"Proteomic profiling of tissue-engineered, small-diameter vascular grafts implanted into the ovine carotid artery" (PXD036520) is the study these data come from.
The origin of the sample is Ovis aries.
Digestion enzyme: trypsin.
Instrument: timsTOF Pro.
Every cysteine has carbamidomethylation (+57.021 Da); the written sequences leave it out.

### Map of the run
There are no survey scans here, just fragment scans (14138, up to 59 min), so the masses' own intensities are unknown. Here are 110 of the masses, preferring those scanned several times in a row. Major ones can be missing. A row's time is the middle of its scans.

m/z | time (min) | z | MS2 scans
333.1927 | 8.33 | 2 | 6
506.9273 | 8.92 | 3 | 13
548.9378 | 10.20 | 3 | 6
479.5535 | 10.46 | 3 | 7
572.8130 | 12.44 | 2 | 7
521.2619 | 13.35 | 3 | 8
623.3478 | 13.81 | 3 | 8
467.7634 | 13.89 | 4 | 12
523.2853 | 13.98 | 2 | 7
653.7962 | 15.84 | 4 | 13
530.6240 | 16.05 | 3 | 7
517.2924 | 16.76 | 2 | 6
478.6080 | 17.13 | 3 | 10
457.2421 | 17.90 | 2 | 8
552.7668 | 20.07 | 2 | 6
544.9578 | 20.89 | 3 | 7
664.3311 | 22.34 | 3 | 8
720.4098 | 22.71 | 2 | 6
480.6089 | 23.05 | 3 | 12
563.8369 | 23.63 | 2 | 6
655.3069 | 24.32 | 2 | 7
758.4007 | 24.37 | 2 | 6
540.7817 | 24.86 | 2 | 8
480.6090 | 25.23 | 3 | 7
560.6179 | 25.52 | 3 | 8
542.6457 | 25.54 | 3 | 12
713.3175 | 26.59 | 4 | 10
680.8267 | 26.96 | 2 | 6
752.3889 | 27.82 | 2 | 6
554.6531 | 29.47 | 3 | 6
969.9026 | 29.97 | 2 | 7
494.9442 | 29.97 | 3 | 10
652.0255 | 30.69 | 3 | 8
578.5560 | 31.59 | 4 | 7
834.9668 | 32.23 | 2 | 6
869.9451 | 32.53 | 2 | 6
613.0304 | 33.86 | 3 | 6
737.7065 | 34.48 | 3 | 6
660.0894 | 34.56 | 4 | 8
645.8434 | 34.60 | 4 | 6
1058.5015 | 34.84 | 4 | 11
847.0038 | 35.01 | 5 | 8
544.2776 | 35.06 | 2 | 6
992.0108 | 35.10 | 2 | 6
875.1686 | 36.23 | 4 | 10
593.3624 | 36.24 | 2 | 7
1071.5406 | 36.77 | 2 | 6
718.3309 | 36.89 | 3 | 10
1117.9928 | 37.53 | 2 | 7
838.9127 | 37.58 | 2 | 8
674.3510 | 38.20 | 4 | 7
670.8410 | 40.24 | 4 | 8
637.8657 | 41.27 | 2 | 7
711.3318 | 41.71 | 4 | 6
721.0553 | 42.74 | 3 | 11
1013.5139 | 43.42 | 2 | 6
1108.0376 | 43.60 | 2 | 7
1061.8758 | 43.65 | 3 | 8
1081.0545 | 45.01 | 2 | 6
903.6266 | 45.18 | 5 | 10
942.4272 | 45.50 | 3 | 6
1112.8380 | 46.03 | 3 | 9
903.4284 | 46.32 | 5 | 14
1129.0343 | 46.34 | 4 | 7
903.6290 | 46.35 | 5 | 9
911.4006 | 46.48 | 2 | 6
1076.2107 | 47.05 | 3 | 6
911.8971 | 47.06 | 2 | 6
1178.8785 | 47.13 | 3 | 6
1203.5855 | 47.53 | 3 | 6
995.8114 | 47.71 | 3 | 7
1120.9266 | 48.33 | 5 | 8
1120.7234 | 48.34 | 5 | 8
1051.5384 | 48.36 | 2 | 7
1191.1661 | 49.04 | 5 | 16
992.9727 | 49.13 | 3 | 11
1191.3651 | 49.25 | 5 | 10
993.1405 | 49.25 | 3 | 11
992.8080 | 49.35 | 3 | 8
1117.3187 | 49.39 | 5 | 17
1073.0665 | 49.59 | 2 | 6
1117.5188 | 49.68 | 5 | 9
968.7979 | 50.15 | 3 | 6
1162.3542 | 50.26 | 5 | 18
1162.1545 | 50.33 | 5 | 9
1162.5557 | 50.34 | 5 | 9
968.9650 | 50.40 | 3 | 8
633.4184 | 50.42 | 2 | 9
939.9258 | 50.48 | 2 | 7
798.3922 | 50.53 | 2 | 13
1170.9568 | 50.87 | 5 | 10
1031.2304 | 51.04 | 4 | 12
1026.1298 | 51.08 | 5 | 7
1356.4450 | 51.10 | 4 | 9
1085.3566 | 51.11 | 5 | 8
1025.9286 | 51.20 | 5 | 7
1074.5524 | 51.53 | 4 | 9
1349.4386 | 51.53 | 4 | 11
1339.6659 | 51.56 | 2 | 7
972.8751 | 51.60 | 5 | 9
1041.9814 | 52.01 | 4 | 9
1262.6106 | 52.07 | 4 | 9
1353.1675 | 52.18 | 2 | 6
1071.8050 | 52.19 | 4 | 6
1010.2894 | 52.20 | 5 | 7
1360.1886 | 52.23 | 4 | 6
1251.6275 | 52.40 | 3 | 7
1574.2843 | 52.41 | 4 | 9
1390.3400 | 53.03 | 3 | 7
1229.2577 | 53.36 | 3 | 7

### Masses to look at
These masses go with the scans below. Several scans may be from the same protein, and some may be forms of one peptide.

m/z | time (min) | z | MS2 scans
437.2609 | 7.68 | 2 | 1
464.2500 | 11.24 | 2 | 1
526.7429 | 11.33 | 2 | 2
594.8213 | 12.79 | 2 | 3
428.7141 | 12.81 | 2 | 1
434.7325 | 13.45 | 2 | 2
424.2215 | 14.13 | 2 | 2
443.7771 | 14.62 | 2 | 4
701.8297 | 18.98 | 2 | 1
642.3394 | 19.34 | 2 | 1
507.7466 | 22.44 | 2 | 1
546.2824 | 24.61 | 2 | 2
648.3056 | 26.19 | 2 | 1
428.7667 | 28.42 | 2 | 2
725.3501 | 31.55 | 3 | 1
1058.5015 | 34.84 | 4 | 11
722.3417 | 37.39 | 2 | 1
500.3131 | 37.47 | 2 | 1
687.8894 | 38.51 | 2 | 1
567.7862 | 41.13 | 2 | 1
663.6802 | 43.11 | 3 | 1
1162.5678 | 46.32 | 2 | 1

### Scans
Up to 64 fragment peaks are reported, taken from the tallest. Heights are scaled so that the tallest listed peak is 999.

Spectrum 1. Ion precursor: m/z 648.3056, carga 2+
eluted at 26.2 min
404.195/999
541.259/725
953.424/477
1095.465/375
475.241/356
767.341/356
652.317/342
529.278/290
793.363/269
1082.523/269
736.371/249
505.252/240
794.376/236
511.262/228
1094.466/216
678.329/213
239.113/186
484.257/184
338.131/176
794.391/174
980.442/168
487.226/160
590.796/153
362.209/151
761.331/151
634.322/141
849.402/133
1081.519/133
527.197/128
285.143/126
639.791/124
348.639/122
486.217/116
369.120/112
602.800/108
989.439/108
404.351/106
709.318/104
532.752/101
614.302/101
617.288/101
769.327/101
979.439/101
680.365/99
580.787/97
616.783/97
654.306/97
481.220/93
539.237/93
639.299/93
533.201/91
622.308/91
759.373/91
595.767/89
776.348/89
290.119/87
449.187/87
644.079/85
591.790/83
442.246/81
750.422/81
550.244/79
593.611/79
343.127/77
Likeliest peptide: DVKWDFTPCK
Assignment confidence: high
Next best: nothing close
Explained peaks:
404.20,y3
541.26,y8 2+
953.42,y7
767.34,y6
652.32,y5
529.28,b4
505.25,y4
511.26,b4-H2O
487.23,y4-H2O
590.80,y9 2+
1081.52,y8
639.79,prec-NH3 2+
532.75,y8-NH3 2+
639.30,prec-H2O 2+
290.12,y2-NH3
449.19,int WDF

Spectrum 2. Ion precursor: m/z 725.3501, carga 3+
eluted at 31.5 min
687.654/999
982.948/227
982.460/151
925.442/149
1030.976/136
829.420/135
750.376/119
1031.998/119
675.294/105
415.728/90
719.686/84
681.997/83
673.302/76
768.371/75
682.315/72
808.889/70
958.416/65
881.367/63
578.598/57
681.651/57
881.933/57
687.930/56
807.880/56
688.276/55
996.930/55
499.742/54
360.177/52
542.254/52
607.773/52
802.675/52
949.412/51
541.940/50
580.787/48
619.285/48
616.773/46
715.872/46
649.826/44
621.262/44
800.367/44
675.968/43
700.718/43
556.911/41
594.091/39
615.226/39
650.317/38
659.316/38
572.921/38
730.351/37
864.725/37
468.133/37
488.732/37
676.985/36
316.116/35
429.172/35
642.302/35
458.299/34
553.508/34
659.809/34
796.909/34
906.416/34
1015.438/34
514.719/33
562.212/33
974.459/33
Likeliest peptide: LPDSFDAREQWPNCPTIK
Assignment confidence: medium
Next best: nothing close
Explained peaks:
687.65,y17 3+
982.46,y16 2+
1030.98,y17 2+
829.42,y7
750.38,y12 2+
675.29,b6
719.69,prec-NH3 3+
673.30,b11 2+
807.88,y13 2+
499.74,y8-NH3 2+
542.25,b5-H2O
949.41,b16-NH3 2+
458.30,y4
562.21,int PDSFD

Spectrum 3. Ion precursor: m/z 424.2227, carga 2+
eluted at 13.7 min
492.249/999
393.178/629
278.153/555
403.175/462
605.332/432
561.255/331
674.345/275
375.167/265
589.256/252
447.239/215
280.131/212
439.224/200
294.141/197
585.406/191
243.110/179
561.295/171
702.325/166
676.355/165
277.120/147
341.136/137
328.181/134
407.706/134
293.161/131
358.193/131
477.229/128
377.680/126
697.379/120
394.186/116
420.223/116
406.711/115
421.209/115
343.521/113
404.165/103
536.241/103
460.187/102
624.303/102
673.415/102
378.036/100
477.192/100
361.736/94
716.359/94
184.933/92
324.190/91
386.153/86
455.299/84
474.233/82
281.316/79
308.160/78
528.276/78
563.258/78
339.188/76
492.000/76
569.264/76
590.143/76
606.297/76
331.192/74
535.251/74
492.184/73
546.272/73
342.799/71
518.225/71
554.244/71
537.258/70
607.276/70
Likeliest peptide: NQLVDMK
Assignment confidence: fairly high
Next best: nothing close
Explained peaks:
492.25,y4
393.18,y3
278.15,y2
605.33,y5
375.17,y3-H2O
243.11,b2
358.19,y6-H2O 2+
716.36,y6-NH3
474.23,y4-H2O

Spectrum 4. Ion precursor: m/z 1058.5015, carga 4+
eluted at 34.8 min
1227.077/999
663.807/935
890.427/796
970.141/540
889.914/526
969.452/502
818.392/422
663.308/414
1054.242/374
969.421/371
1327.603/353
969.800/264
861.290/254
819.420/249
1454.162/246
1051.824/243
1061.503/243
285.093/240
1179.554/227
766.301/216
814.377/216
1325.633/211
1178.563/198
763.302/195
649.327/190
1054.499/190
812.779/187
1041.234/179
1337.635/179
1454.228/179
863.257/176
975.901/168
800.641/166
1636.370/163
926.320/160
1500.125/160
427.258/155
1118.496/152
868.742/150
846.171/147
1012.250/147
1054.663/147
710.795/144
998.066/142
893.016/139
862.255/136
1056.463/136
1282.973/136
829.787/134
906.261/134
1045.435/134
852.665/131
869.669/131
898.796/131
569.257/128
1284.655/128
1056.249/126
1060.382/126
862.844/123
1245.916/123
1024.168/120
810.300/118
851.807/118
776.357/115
Likeliest peptide: none found

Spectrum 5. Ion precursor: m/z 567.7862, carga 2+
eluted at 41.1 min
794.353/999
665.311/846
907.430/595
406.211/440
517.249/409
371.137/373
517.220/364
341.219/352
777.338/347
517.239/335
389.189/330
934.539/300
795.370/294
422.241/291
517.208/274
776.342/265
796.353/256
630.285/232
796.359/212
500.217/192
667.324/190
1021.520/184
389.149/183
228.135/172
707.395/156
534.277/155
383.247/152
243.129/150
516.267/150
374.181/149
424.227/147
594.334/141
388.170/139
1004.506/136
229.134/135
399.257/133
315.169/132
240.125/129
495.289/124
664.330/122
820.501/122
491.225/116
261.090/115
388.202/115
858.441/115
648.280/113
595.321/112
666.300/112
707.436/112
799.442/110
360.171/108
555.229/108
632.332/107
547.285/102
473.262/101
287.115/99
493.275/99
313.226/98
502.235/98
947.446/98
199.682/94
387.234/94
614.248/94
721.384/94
Likeliest peptide: [Carbamyl]-ALLEMQQMK
Assignment confidence: fairly high
Next best: nothing close
Explained peaks:
794.35,y6
665.31,y5
907.43,y7
406.21,y3
371.14,int EMQ-H2O
341.22,b3
777.34,y6-NH3
517.24,y4-NH3
389.19,y3-NH3
517.21,int EMQQ
776.34,y6-H2O
389.15,int EMQ
228.14,b2
534.28,y4
388.20,y3-H2O
648.28,y5-NH3
313.23,a3
502.24,int LEMQ

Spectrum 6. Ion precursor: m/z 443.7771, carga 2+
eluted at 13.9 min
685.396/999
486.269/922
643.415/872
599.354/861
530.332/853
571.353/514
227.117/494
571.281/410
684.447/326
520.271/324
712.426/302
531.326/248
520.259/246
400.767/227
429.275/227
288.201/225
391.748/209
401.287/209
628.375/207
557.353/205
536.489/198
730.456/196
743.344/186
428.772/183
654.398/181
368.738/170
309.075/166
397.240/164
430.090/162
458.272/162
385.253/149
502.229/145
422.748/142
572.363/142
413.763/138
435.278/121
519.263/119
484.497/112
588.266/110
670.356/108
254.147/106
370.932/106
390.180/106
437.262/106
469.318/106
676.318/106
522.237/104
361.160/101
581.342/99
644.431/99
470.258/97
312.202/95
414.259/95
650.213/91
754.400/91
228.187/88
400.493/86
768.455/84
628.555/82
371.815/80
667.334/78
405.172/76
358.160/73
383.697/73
Likeliest peptide: SRIEILR
Assignment confidence: high
Next best: nothing close
Explained peaks:
486.27,b4
643.42,y5
599.35,b5
530.33,y4
227.12,b2-NH3
712.43,b6
288.20,y2
391.75,y6-NH3 2+
401.29,y3
458.27,a4
581.34,b5-H2O

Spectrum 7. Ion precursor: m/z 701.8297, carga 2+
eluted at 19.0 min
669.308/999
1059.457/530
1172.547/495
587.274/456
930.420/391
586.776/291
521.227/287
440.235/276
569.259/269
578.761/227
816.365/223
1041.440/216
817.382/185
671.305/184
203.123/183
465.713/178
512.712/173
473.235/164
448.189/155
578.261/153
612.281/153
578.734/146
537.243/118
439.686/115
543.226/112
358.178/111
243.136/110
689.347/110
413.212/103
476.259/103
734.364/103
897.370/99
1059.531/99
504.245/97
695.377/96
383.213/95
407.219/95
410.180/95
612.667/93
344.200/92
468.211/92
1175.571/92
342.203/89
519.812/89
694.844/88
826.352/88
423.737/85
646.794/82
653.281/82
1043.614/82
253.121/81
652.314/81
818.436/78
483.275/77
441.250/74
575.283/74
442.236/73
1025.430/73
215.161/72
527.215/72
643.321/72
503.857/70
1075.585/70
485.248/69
Likeliest peptide: MVLENFGGDGHAR
Assignment confidence: high
Next best: nothing close
Explained peaks:
669.31,y7
1059.46,y10
1172.55,y11
587.27,b5
930.42,y9
586.78,y11 2+
521.23,y10-H2O 2+
440.24,y4
816.37,y8
1041.44,y10-H2O
203.12,a2
465.71,y9 2+
473.24,b4
578.26,y11-NH3 2+
612.28,y6
537.24,y5-H2O
734.36,b6
504.25,int LENF
383.21,y3
344.20,b3
342.20,int VLE

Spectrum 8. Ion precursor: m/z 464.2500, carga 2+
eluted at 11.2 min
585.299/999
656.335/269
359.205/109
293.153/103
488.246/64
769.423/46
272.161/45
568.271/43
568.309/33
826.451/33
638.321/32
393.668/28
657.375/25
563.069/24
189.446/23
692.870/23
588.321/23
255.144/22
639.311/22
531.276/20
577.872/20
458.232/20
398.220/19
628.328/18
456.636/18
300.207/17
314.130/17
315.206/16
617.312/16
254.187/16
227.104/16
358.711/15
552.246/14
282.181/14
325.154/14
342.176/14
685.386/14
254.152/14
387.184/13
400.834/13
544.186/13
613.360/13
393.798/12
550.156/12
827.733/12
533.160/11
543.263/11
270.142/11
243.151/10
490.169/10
Likeliest peptide: TGLAPESPR
Assignment confidence: high
Next best: nothing close
Explained peaks:
585.30,y5
359.21,y3
293.15,y5 2+
488.25,y4
769.42,y7
272.16,b3
568.27,y5-NH3
826.45,y8
638.32,b7-H2O
255.14,y2-NH3
639.31,y6-NH3
227.10,int PE
282.18,int LAP
342.18,y3-NH3
254.15,b3-H2O

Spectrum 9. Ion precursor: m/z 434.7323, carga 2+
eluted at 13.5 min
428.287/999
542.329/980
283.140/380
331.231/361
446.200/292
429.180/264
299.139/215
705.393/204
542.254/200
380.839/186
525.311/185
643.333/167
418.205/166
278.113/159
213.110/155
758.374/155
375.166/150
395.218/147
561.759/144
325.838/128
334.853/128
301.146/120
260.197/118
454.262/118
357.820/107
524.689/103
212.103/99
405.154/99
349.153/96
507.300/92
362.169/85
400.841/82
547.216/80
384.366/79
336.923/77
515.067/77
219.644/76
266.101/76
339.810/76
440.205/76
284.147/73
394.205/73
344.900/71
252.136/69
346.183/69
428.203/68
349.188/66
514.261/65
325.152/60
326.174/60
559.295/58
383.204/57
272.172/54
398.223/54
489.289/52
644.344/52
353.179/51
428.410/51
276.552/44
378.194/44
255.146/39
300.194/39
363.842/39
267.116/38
Likeliest peptide: YYNAPLK
Assignment confidence: fairly high
Next best: nothing close
Explained peaks:
428.29,y4
542.33,y5
283.14,int NAP
299.14,a2
705.39,y6
525.31,y5-NH3
260.20,y2
349.15,int YNA

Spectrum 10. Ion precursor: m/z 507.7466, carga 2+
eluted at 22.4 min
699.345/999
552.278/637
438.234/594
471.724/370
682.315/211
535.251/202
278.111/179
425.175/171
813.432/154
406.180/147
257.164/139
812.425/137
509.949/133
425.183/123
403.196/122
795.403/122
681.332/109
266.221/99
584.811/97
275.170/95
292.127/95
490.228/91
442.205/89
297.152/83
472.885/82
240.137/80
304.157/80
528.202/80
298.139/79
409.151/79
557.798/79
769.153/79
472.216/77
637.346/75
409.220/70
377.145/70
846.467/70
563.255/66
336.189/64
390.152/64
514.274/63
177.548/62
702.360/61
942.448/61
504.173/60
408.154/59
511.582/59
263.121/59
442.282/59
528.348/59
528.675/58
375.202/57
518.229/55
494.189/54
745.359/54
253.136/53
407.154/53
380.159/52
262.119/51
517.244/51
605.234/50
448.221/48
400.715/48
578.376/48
Likeliest peptide: DSLFNYQK
Assignment confidence: high
Next best: nothing close
Explained peaks:
699.35,y5
552.28,y4
438.23,y3
682.32,y5-NH3
535.25,y4-NH3
812.43,y6
425.18,int FNY
795.40,y6-NH3
275.17,y2
298.14,b3-H2O
375.20,int LFN

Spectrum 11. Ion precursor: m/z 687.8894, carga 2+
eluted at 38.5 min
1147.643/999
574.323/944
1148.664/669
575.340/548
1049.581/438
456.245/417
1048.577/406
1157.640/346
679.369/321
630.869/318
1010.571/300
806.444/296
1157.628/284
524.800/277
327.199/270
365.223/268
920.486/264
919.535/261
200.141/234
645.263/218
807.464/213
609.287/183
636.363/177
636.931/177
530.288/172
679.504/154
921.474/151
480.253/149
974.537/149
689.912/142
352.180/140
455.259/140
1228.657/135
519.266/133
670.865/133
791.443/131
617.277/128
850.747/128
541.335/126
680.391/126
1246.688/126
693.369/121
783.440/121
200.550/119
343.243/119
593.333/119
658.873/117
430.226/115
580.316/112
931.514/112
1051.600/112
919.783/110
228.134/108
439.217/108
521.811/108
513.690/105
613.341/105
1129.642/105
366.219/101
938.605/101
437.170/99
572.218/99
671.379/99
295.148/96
Likeliest peptide: NIVEILRGDFAK
Assignment confidence: high
Next best: nothing close
Explained peaks:
1147.64,y10
574.32,y10 2+
1049.58,y9 13C
456.25,b4
1048.58,y9
679.37,prec-NH3 2+
630.87,y11 2+
1010.57,b9
806.44,y7
1157.63,b10
524.80,y9 2+
327.20,b3
365.22,y3
919.54,y8
200.14,a2
480.25,y4
1228.66,b11
519.27,y5-H2O
693.37,y6
228.13,b2
439.22,b4-NH3
1129.64,y10-H2O

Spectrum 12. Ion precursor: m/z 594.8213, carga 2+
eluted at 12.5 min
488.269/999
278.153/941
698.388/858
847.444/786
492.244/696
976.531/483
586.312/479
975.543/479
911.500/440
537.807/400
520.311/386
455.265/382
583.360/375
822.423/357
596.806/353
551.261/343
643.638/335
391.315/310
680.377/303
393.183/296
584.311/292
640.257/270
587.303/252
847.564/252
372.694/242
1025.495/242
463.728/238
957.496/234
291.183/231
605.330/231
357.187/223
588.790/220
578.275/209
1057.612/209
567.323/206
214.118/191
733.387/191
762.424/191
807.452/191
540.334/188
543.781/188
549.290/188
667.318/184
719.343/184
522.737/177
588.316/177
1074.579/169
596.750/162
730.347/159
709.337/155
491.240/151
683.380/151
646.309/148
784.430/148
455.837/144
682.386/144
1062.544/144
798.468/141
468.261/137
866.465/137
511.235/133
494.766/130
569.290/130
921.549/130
Compared with scan 3, the neutral mass is about 341.20 Da heavier. The peaks in common include that scan's y2, y3, y4 and y5. Shifted by that mass: that scan's b2 to 584.31 (b5 here).
Likeliest peptide: NVKNQLVDMK
Assignment confidence: high
Next best: nothing close
Explained peaks:
488.27,y8 2+
278.15,y2
847.44,y7
492.24,y4
586.31,prec-NH3 2+
975.54,y8
911.50,b8
537.81,y9 2+
680.38,b6-NH3
393.18,y3
584.31,b5
1025.50,b9-NH3
605.33,y5
214.12,b2
733.39,y6
588.32,y5-NH3
1074.58,y9

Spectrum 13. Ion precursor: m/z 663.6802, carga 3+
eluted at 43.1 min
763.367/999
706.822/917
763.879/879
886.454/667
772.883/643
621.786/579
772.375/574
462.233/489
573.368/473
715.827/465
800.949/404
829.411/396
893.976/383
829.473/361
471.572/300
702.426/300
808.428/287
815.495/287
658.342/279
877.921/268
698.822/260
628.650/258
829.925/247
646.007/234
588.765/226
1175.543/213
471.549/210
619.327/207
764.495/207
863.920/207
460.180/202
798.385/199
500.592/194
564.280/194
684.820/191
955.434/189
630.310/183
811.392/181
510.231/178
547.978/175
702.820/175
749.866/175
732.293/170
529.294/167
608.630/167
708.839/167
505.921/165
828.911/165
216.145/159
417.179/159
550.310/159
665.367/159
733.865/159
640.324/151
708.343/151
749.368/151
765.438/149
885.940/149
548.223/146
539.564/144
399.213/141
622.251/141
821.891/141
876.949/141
Likeliest peptide: AMEGAGTDEKALIEILATR
Assignment confidence: fairly high
Next best: nothing close
Explained peaks:
573.37,y5
800.95,y15 2+
893.98,y17 2+
829.47,y16 2+
702.43,y6
815.50,y7
460.18,b5
708.84,b14 2+
765.44,y14 2+

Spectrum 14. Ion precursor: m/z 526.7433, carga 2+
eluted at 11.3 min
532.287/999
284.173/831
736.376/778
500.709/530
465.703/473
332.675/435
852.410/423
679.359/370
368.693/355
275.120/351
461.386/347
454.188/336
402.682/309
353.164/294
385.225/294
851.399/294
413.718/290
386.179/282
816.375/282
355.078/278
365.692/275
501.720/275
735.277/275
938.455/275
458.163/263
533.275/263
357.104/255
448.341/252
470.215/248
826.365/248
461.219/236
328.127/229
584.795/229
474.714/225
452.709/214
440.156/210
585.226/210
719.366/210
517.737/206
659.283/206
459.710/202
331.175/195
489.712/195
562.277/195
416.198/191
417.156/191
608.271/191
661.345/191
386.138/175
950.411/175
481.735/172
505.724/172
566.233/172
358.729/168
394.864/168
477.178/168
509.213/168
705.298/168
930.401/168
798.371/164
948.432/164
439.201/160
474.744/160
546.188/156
Likeliest peptide: NSDGFFTHK
Assignment confidence: high
Next best: nothing close
Explained peaks:
532.29,y4
284.17,y2
736.38,y6
679.36,y5
368.69,y6 2+
385.23,y3
851.40,y7
938.46,y8
357.10,b4-NH3
517.74,prec-H2O 2+
331.18,y5-H2O 2+
661.35,y5-H2O

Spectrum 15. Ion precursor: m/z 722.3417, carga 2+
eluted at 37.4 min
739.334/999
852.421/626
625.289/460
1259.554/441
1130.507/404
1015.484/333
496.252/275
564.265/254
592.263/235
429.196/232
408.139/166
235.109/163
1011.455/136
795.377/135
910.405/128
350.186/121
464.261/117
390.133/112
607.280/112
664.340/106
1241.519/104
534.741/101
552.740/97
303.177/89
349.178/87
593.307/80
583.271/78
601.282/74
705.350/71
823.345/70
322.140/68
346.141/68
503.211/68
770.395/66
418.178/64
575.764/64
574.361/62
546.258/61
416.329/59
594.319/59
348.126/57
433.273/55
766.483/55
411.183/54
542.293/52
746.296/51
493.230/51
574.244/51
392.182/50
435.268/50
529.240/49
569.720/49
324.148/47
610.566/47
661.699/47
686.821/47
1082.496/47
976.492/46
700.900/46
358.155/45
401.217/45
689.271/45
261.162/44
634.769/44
Likeliest peptide: AIEDYINEFSSR
Assignment confidence: high
Next best: nothing close
Explained peaks:
739.33,y6
852.42,y7
625.29,y5
1259.55,y10
1130.51,y9
1015.48,y8
496.25,y4
564.27,a5
592.26,b5
429.20,b4
408.14,int EDY
235.11,int FS
607.28,y5-H2O
349.18,y3
705.35,b6
322.14,int FSS
411.18,b4-H2O
574.24,b5-H2O
392.18,int DYI
686.82,y11 2+

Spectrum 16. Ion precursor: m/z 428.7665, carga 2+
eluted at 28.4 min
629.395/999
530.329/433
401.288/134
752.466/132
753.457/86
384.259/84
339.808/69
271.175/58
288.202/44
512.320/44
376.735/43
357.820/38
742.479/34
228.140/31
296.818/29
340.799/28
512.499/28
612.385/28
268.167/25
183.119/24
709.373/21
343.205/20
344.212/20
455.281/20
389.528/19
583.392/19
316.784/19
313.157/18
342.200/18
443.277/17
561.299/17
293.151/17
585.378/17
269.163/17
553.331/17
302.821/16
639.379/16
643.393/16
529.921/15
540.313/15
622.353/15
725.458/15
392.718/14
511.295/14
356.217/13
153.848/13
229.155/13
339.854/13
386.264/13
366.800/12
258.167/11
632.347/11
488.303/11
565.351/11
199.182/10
Relative to scan 11, the neutral mass is about 518.25 Da lighter. Moved by the same mass: that scan's y7 to 288.20 (y2 here), y8 to 401.29 (y3 here), y9 to 530.33 (y4 here), y10 to 629.40 (y5 here).
Likeliest peptide: NIVEILR
Assignment confidence: high
Next best: nothing close
Explained peaks:
629.40,y5
530.33,y4
401.29,y3
384.26,y3-NH3
271.18,y2-NH3
288.20,y2
512.32,y4-H2O
742.48,y6
342.20,int IVE
725.46,y6-NH3
356.22,int EIL

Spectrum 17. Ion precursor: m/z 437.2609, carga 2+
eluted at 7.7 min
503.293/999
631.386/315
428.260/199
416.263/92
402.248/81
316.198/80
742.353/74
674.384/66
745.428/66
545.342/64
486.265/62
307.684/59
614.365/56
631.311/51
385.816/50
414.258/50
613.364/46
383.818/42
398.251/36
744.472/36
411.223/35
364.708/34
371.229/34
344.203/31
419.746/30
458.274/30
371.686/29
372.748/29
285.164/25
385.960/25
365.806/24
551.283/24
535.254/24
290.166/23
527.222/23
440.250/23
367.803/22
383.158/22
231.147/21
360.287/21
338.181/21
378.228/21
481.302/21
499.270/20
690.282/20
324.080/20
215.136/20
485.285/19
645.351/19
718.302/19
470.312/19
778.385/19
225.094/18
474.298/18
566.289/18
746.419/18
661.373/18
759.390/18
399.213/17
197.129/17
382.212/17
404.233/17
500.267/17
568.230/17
Likeliest peptide: ELKSQLR
Assignment confidence: fairly high
Next best: nothing close
Explained peaks:
503.29,y4
631.39,y5
428.26,prec-H2O 2+
416.26,y3
316.20,y5 2+
486.27,y4-NH3
307.68,y5-NH3 2+
614.37,y5-NH3
398.25,y3-H2O
744.47,y6
371.23,b3
440.25,b4-H2O
215.14,a2
485.29,y4-H2O

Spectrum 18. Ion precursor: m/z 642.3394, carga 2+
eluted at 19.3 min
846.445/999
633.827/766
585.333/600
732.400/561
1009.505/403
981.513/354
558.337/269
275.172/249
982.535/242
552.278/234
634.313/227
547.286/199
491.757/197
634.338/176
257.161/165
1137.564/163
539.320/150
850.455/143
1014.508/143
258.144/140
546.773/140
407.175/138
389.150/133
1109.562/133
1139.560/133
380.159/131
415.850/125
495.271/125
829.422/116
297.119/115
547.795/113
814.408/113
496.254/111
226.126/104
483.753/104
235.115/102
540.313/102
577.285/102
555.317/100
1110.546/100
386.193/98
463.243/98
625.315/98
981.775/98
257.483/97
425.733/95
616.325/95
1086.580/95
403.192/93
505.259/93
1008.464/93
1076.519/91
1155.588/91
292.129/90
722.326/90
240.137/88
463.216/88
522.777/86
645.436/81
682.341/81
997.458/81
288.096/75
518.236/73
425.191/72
Likeliest peptide: LRDSLFNYQK
Assignment confidence: high
Next best: nothing close
Explained peaks:
846.45,b7
633.83,prec-NH3 2+
585.33,b5
732.40,b6
1009.51,b8
981.51,a8
275.17,y2
552.28,y4
257.16,y2-H2O
1137.56,b9
258.14,y2-NH3
829.42,b7-NH3
496.25,b8-H2O 2+
577.29,y9-NH3 2+
505.26,b8 2+
292.13,int YQ
463.22,int DSLF
997.46,y8-NH3

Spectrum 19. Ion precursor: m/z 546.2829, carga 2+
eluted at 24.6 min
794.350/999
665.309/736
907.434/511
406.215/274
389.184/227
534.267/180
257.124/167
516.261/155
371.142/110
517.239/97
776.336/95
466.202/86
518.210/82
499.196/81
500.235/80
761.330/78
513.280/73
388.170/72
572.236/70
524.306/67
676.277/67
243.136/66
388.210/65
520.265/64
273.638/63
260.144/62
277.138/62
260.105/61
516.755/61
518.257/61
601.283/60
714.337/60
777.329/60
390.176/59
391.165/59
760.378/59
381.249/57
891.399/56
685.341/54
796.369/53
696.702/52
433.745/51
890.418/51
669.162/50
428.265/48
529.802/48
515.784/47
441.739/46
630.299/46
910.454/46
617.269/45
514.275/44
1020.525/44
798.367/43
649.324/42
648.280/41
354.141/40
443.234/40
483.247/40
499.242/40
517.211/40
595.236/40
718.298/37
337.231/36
Against scan 5, this peptide measures about 43.01 Da lighter. Recurring here: that scan's y3, y4, y5, y6 and y7.
Likeliest peptide: ALLEMQQMK
Assignment confidence: high
Next best: nothing close
Explained peaks:
794.35,y6
665.31,y5
907.43,y7
406.22,y3
389.18,y3-NH3
534.27,y4
257.12,int QQ
516.26,y4-H2O
517.24,y4-NH3
776.34,y6-H2O
260.14,y2-H2O
260.11,int MQ
777.33,y6-NH3
890.42,y7-NH3
1020.53,y8
648.28,y5-NH3

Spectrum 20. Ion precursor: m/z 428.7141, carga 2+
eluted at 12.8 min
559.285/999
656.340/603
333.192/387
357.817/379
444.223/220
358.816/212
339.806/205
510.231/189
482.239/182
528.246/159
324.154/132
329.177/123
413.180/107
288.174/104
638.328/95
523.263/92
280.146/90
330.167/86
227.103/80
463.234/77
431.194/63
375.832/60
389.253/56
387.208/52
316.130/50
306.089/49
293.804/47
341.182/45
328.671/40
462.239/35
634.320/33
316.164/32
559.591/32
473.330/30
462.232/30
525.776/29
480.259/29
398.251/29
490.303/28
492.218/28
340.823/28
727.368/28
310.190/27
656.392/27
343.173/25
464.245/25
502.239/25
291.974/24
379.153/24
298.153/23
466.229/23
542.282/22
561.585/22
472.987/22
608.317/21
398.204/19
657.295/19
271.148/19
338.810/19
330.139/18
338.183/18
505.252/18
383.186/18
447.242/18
Likeliest peptide: EAPPEWK
Assignment confidence: high
Next best: nothing close
Explained peaks:
559.29,y4
656.34,y5
333.19,y2
444.22,y3-H2O
510.23,int PPEW
324.15,int PPE
413.18,int PEW
638.33,y5-H2O
280.15,y4 2+
227.10,int PE
316.13,int EW
328.67,y5 2+
316.16,y2-NH3
462.23,y3
727.37,y6

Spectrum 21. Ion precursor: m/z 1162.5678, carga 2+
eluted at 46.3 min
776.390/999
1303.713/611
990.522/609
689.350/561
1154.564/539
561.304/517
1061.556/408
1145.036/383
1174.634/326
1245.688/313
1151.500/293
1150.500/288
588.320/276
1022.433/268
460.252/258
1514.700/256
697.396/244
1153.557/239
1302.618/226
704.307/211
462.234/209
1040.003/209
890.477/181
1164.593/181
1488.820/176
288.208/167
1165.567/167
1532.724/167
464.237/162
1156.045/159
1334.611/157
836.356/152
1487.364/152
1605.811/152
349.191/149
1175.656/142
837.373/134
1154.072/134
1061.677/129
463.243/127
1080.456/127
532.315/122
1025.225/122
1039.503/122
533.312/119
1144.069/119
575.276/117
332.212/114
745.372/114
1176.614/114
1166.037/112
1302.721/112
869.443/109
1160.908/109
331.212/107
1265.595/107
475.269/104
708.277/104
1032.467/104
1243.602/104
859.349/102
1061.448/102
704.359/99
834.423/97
Likeliest peptide: FVTNVCDWGALATISTQEGVR
Assignment confidence: high
Next best: nothing close
Explained peaks:
776.39,y7
990.52,y9
689.35,y6
561.30,b5
1061.56,y10
1174.63,y11
1245.69,y12
1151.50,b10 13C
1150.50,b10
588.32,y5
1022.43,b8
460.25,y4
1153.56,prec-H2O 2+
704.31,b6-NH3
462.23,b4
1040.00,y19 2+ 13C
1334.61,b12
836.36,b7
1154.07,prec-NH3 2+
1039.50,y19 2+
533.31,a5
1302.72,y13
331.21,y3
1061.45,b9-H2O

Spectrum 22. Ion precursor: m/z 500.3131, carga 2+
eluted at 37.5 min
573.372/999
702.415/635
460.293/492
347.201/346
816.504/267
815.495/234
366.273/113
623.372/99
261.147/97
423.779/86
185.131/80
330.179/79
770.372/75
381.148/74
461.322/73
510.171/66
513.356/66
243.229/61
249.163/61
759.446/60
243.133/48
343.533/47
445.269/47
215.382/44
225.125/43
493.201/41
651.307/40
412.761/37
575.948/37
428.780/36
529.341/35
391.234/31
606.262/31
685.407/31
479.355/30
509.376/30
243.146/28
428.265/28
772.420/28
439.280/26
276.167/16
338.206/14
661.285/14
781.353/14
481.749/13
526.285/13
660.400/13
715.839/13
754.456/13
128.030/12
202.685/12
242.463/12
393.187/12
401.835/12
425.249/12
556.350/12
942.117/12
Compared with scan 13, this peptide measures about 989.41 Da lighter. Shared peaks include that scan's y5, y6 and y7.
Likeliest peptide: ALIEILATR
Assignment confidence: high
Next best: nothing close
Explained peaks:
573.37,y5
702.42,y6
460.29,y4
347.20,y3
815.50,y7
185.13,b2
330.18,y3-NH3
243.13,int IE
225.13,int IE-H2O
276.17,y2
556.35,y5-NH3

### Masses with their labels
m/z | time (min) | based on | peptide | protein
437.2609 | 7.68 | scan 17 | ELKSQLR | Fibrinogen alpha chain (A0A835ZZ97)
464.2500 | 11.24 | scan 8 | TGLAPESPR | Fibrinogen alpha chain (A0A835ZZ97)
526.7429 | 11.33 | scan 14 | NSDGFFTHK | Fibrinogen alpha chain (A0A835ZZ97)
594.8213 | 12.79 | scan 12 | NVKNQLVDMK | Fibrinogen alpha chain (A0A835ZZ97)
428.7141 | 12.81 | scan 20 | EAPPEWK | Fibrinogen alpha chain (A0A835ZZ97)
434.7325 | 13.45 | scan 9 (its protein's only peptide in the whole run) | YYNAPLK | SUSD1 (rests on one peptide)
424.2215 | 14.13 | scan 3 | NQLVDMK | Fibrinogen alpha chain (A0A835ZZ97)
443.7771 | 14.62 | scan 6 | SRIEILR | Fibrinogen alpha chain (A0A835ZZ97)
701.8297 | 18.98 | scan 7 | MVLENFGGDGHAR | Fibrinogen alpha chain (A0A835ZZ97)
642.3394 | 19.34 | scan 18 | LRDSLFNYQK | Fibrinogen alpha chain (A0A835ZZ97)
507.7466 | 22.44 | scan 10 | DSLFNYQK | Fibrinogen alpha chain (A0A835ZZ97)
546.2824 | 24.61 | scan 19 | ALLEMQQMK | Fibrinogen alpha chain (A0A835ZZ97)
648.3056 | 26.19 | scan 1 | DVKWDFTPCK | V-type proton ATPase catalytic subunit A (A0A6P7EWC9)
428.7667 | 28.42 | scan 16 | NIVEILR | Fibrinogen alpha chain (A0A835ZZ97)
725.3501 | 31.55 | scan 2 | LPDSFDAREQWPNCPTIK (uncertain) | CTSB, if the peptide is right
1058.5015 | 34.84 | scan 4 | unlabelled | -
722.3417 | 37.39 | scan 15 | AIEDYINEFSSR | Complement component C9 (A0A835ZRX6)
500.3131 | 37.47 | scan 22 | ALIEILATR | ANXA6
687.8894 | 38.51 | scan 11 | NIVEILRGDFAK | Fibrinogen alpha chain (A0A835ZZ97)
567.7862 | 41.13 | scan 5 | [Carbamyl]-ALLEMQQMK | Fibrinogen alpha chain (A0A835ZZ97)
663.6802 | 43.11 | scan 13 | AMEGAGTDEKALIEILATR | ANXA6
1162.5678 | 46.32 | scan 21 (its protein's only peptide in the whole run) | FVTNVCDWGALATISTQEGVR | CREG1 (rests on one peptide)

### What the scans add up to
- Scans 3, 5, 6, 7, 8, 10, 11, 12, 14, 16, 17, 18, 19 and 20: 13 peptides of Fibrinogen alpha chain (JEQ12_007053, A0A835ZZ97). These scans cover residues 117-126, 137-148, 165-171, 187-196, 265-300, 308-316 and 549-557 of its 655 residues.
- Scans 13 and 22: 2 peptides of Annexin A6 (ANXA6, A0AC11BTE7). These scans cover residues 527-545 of its 753 residues.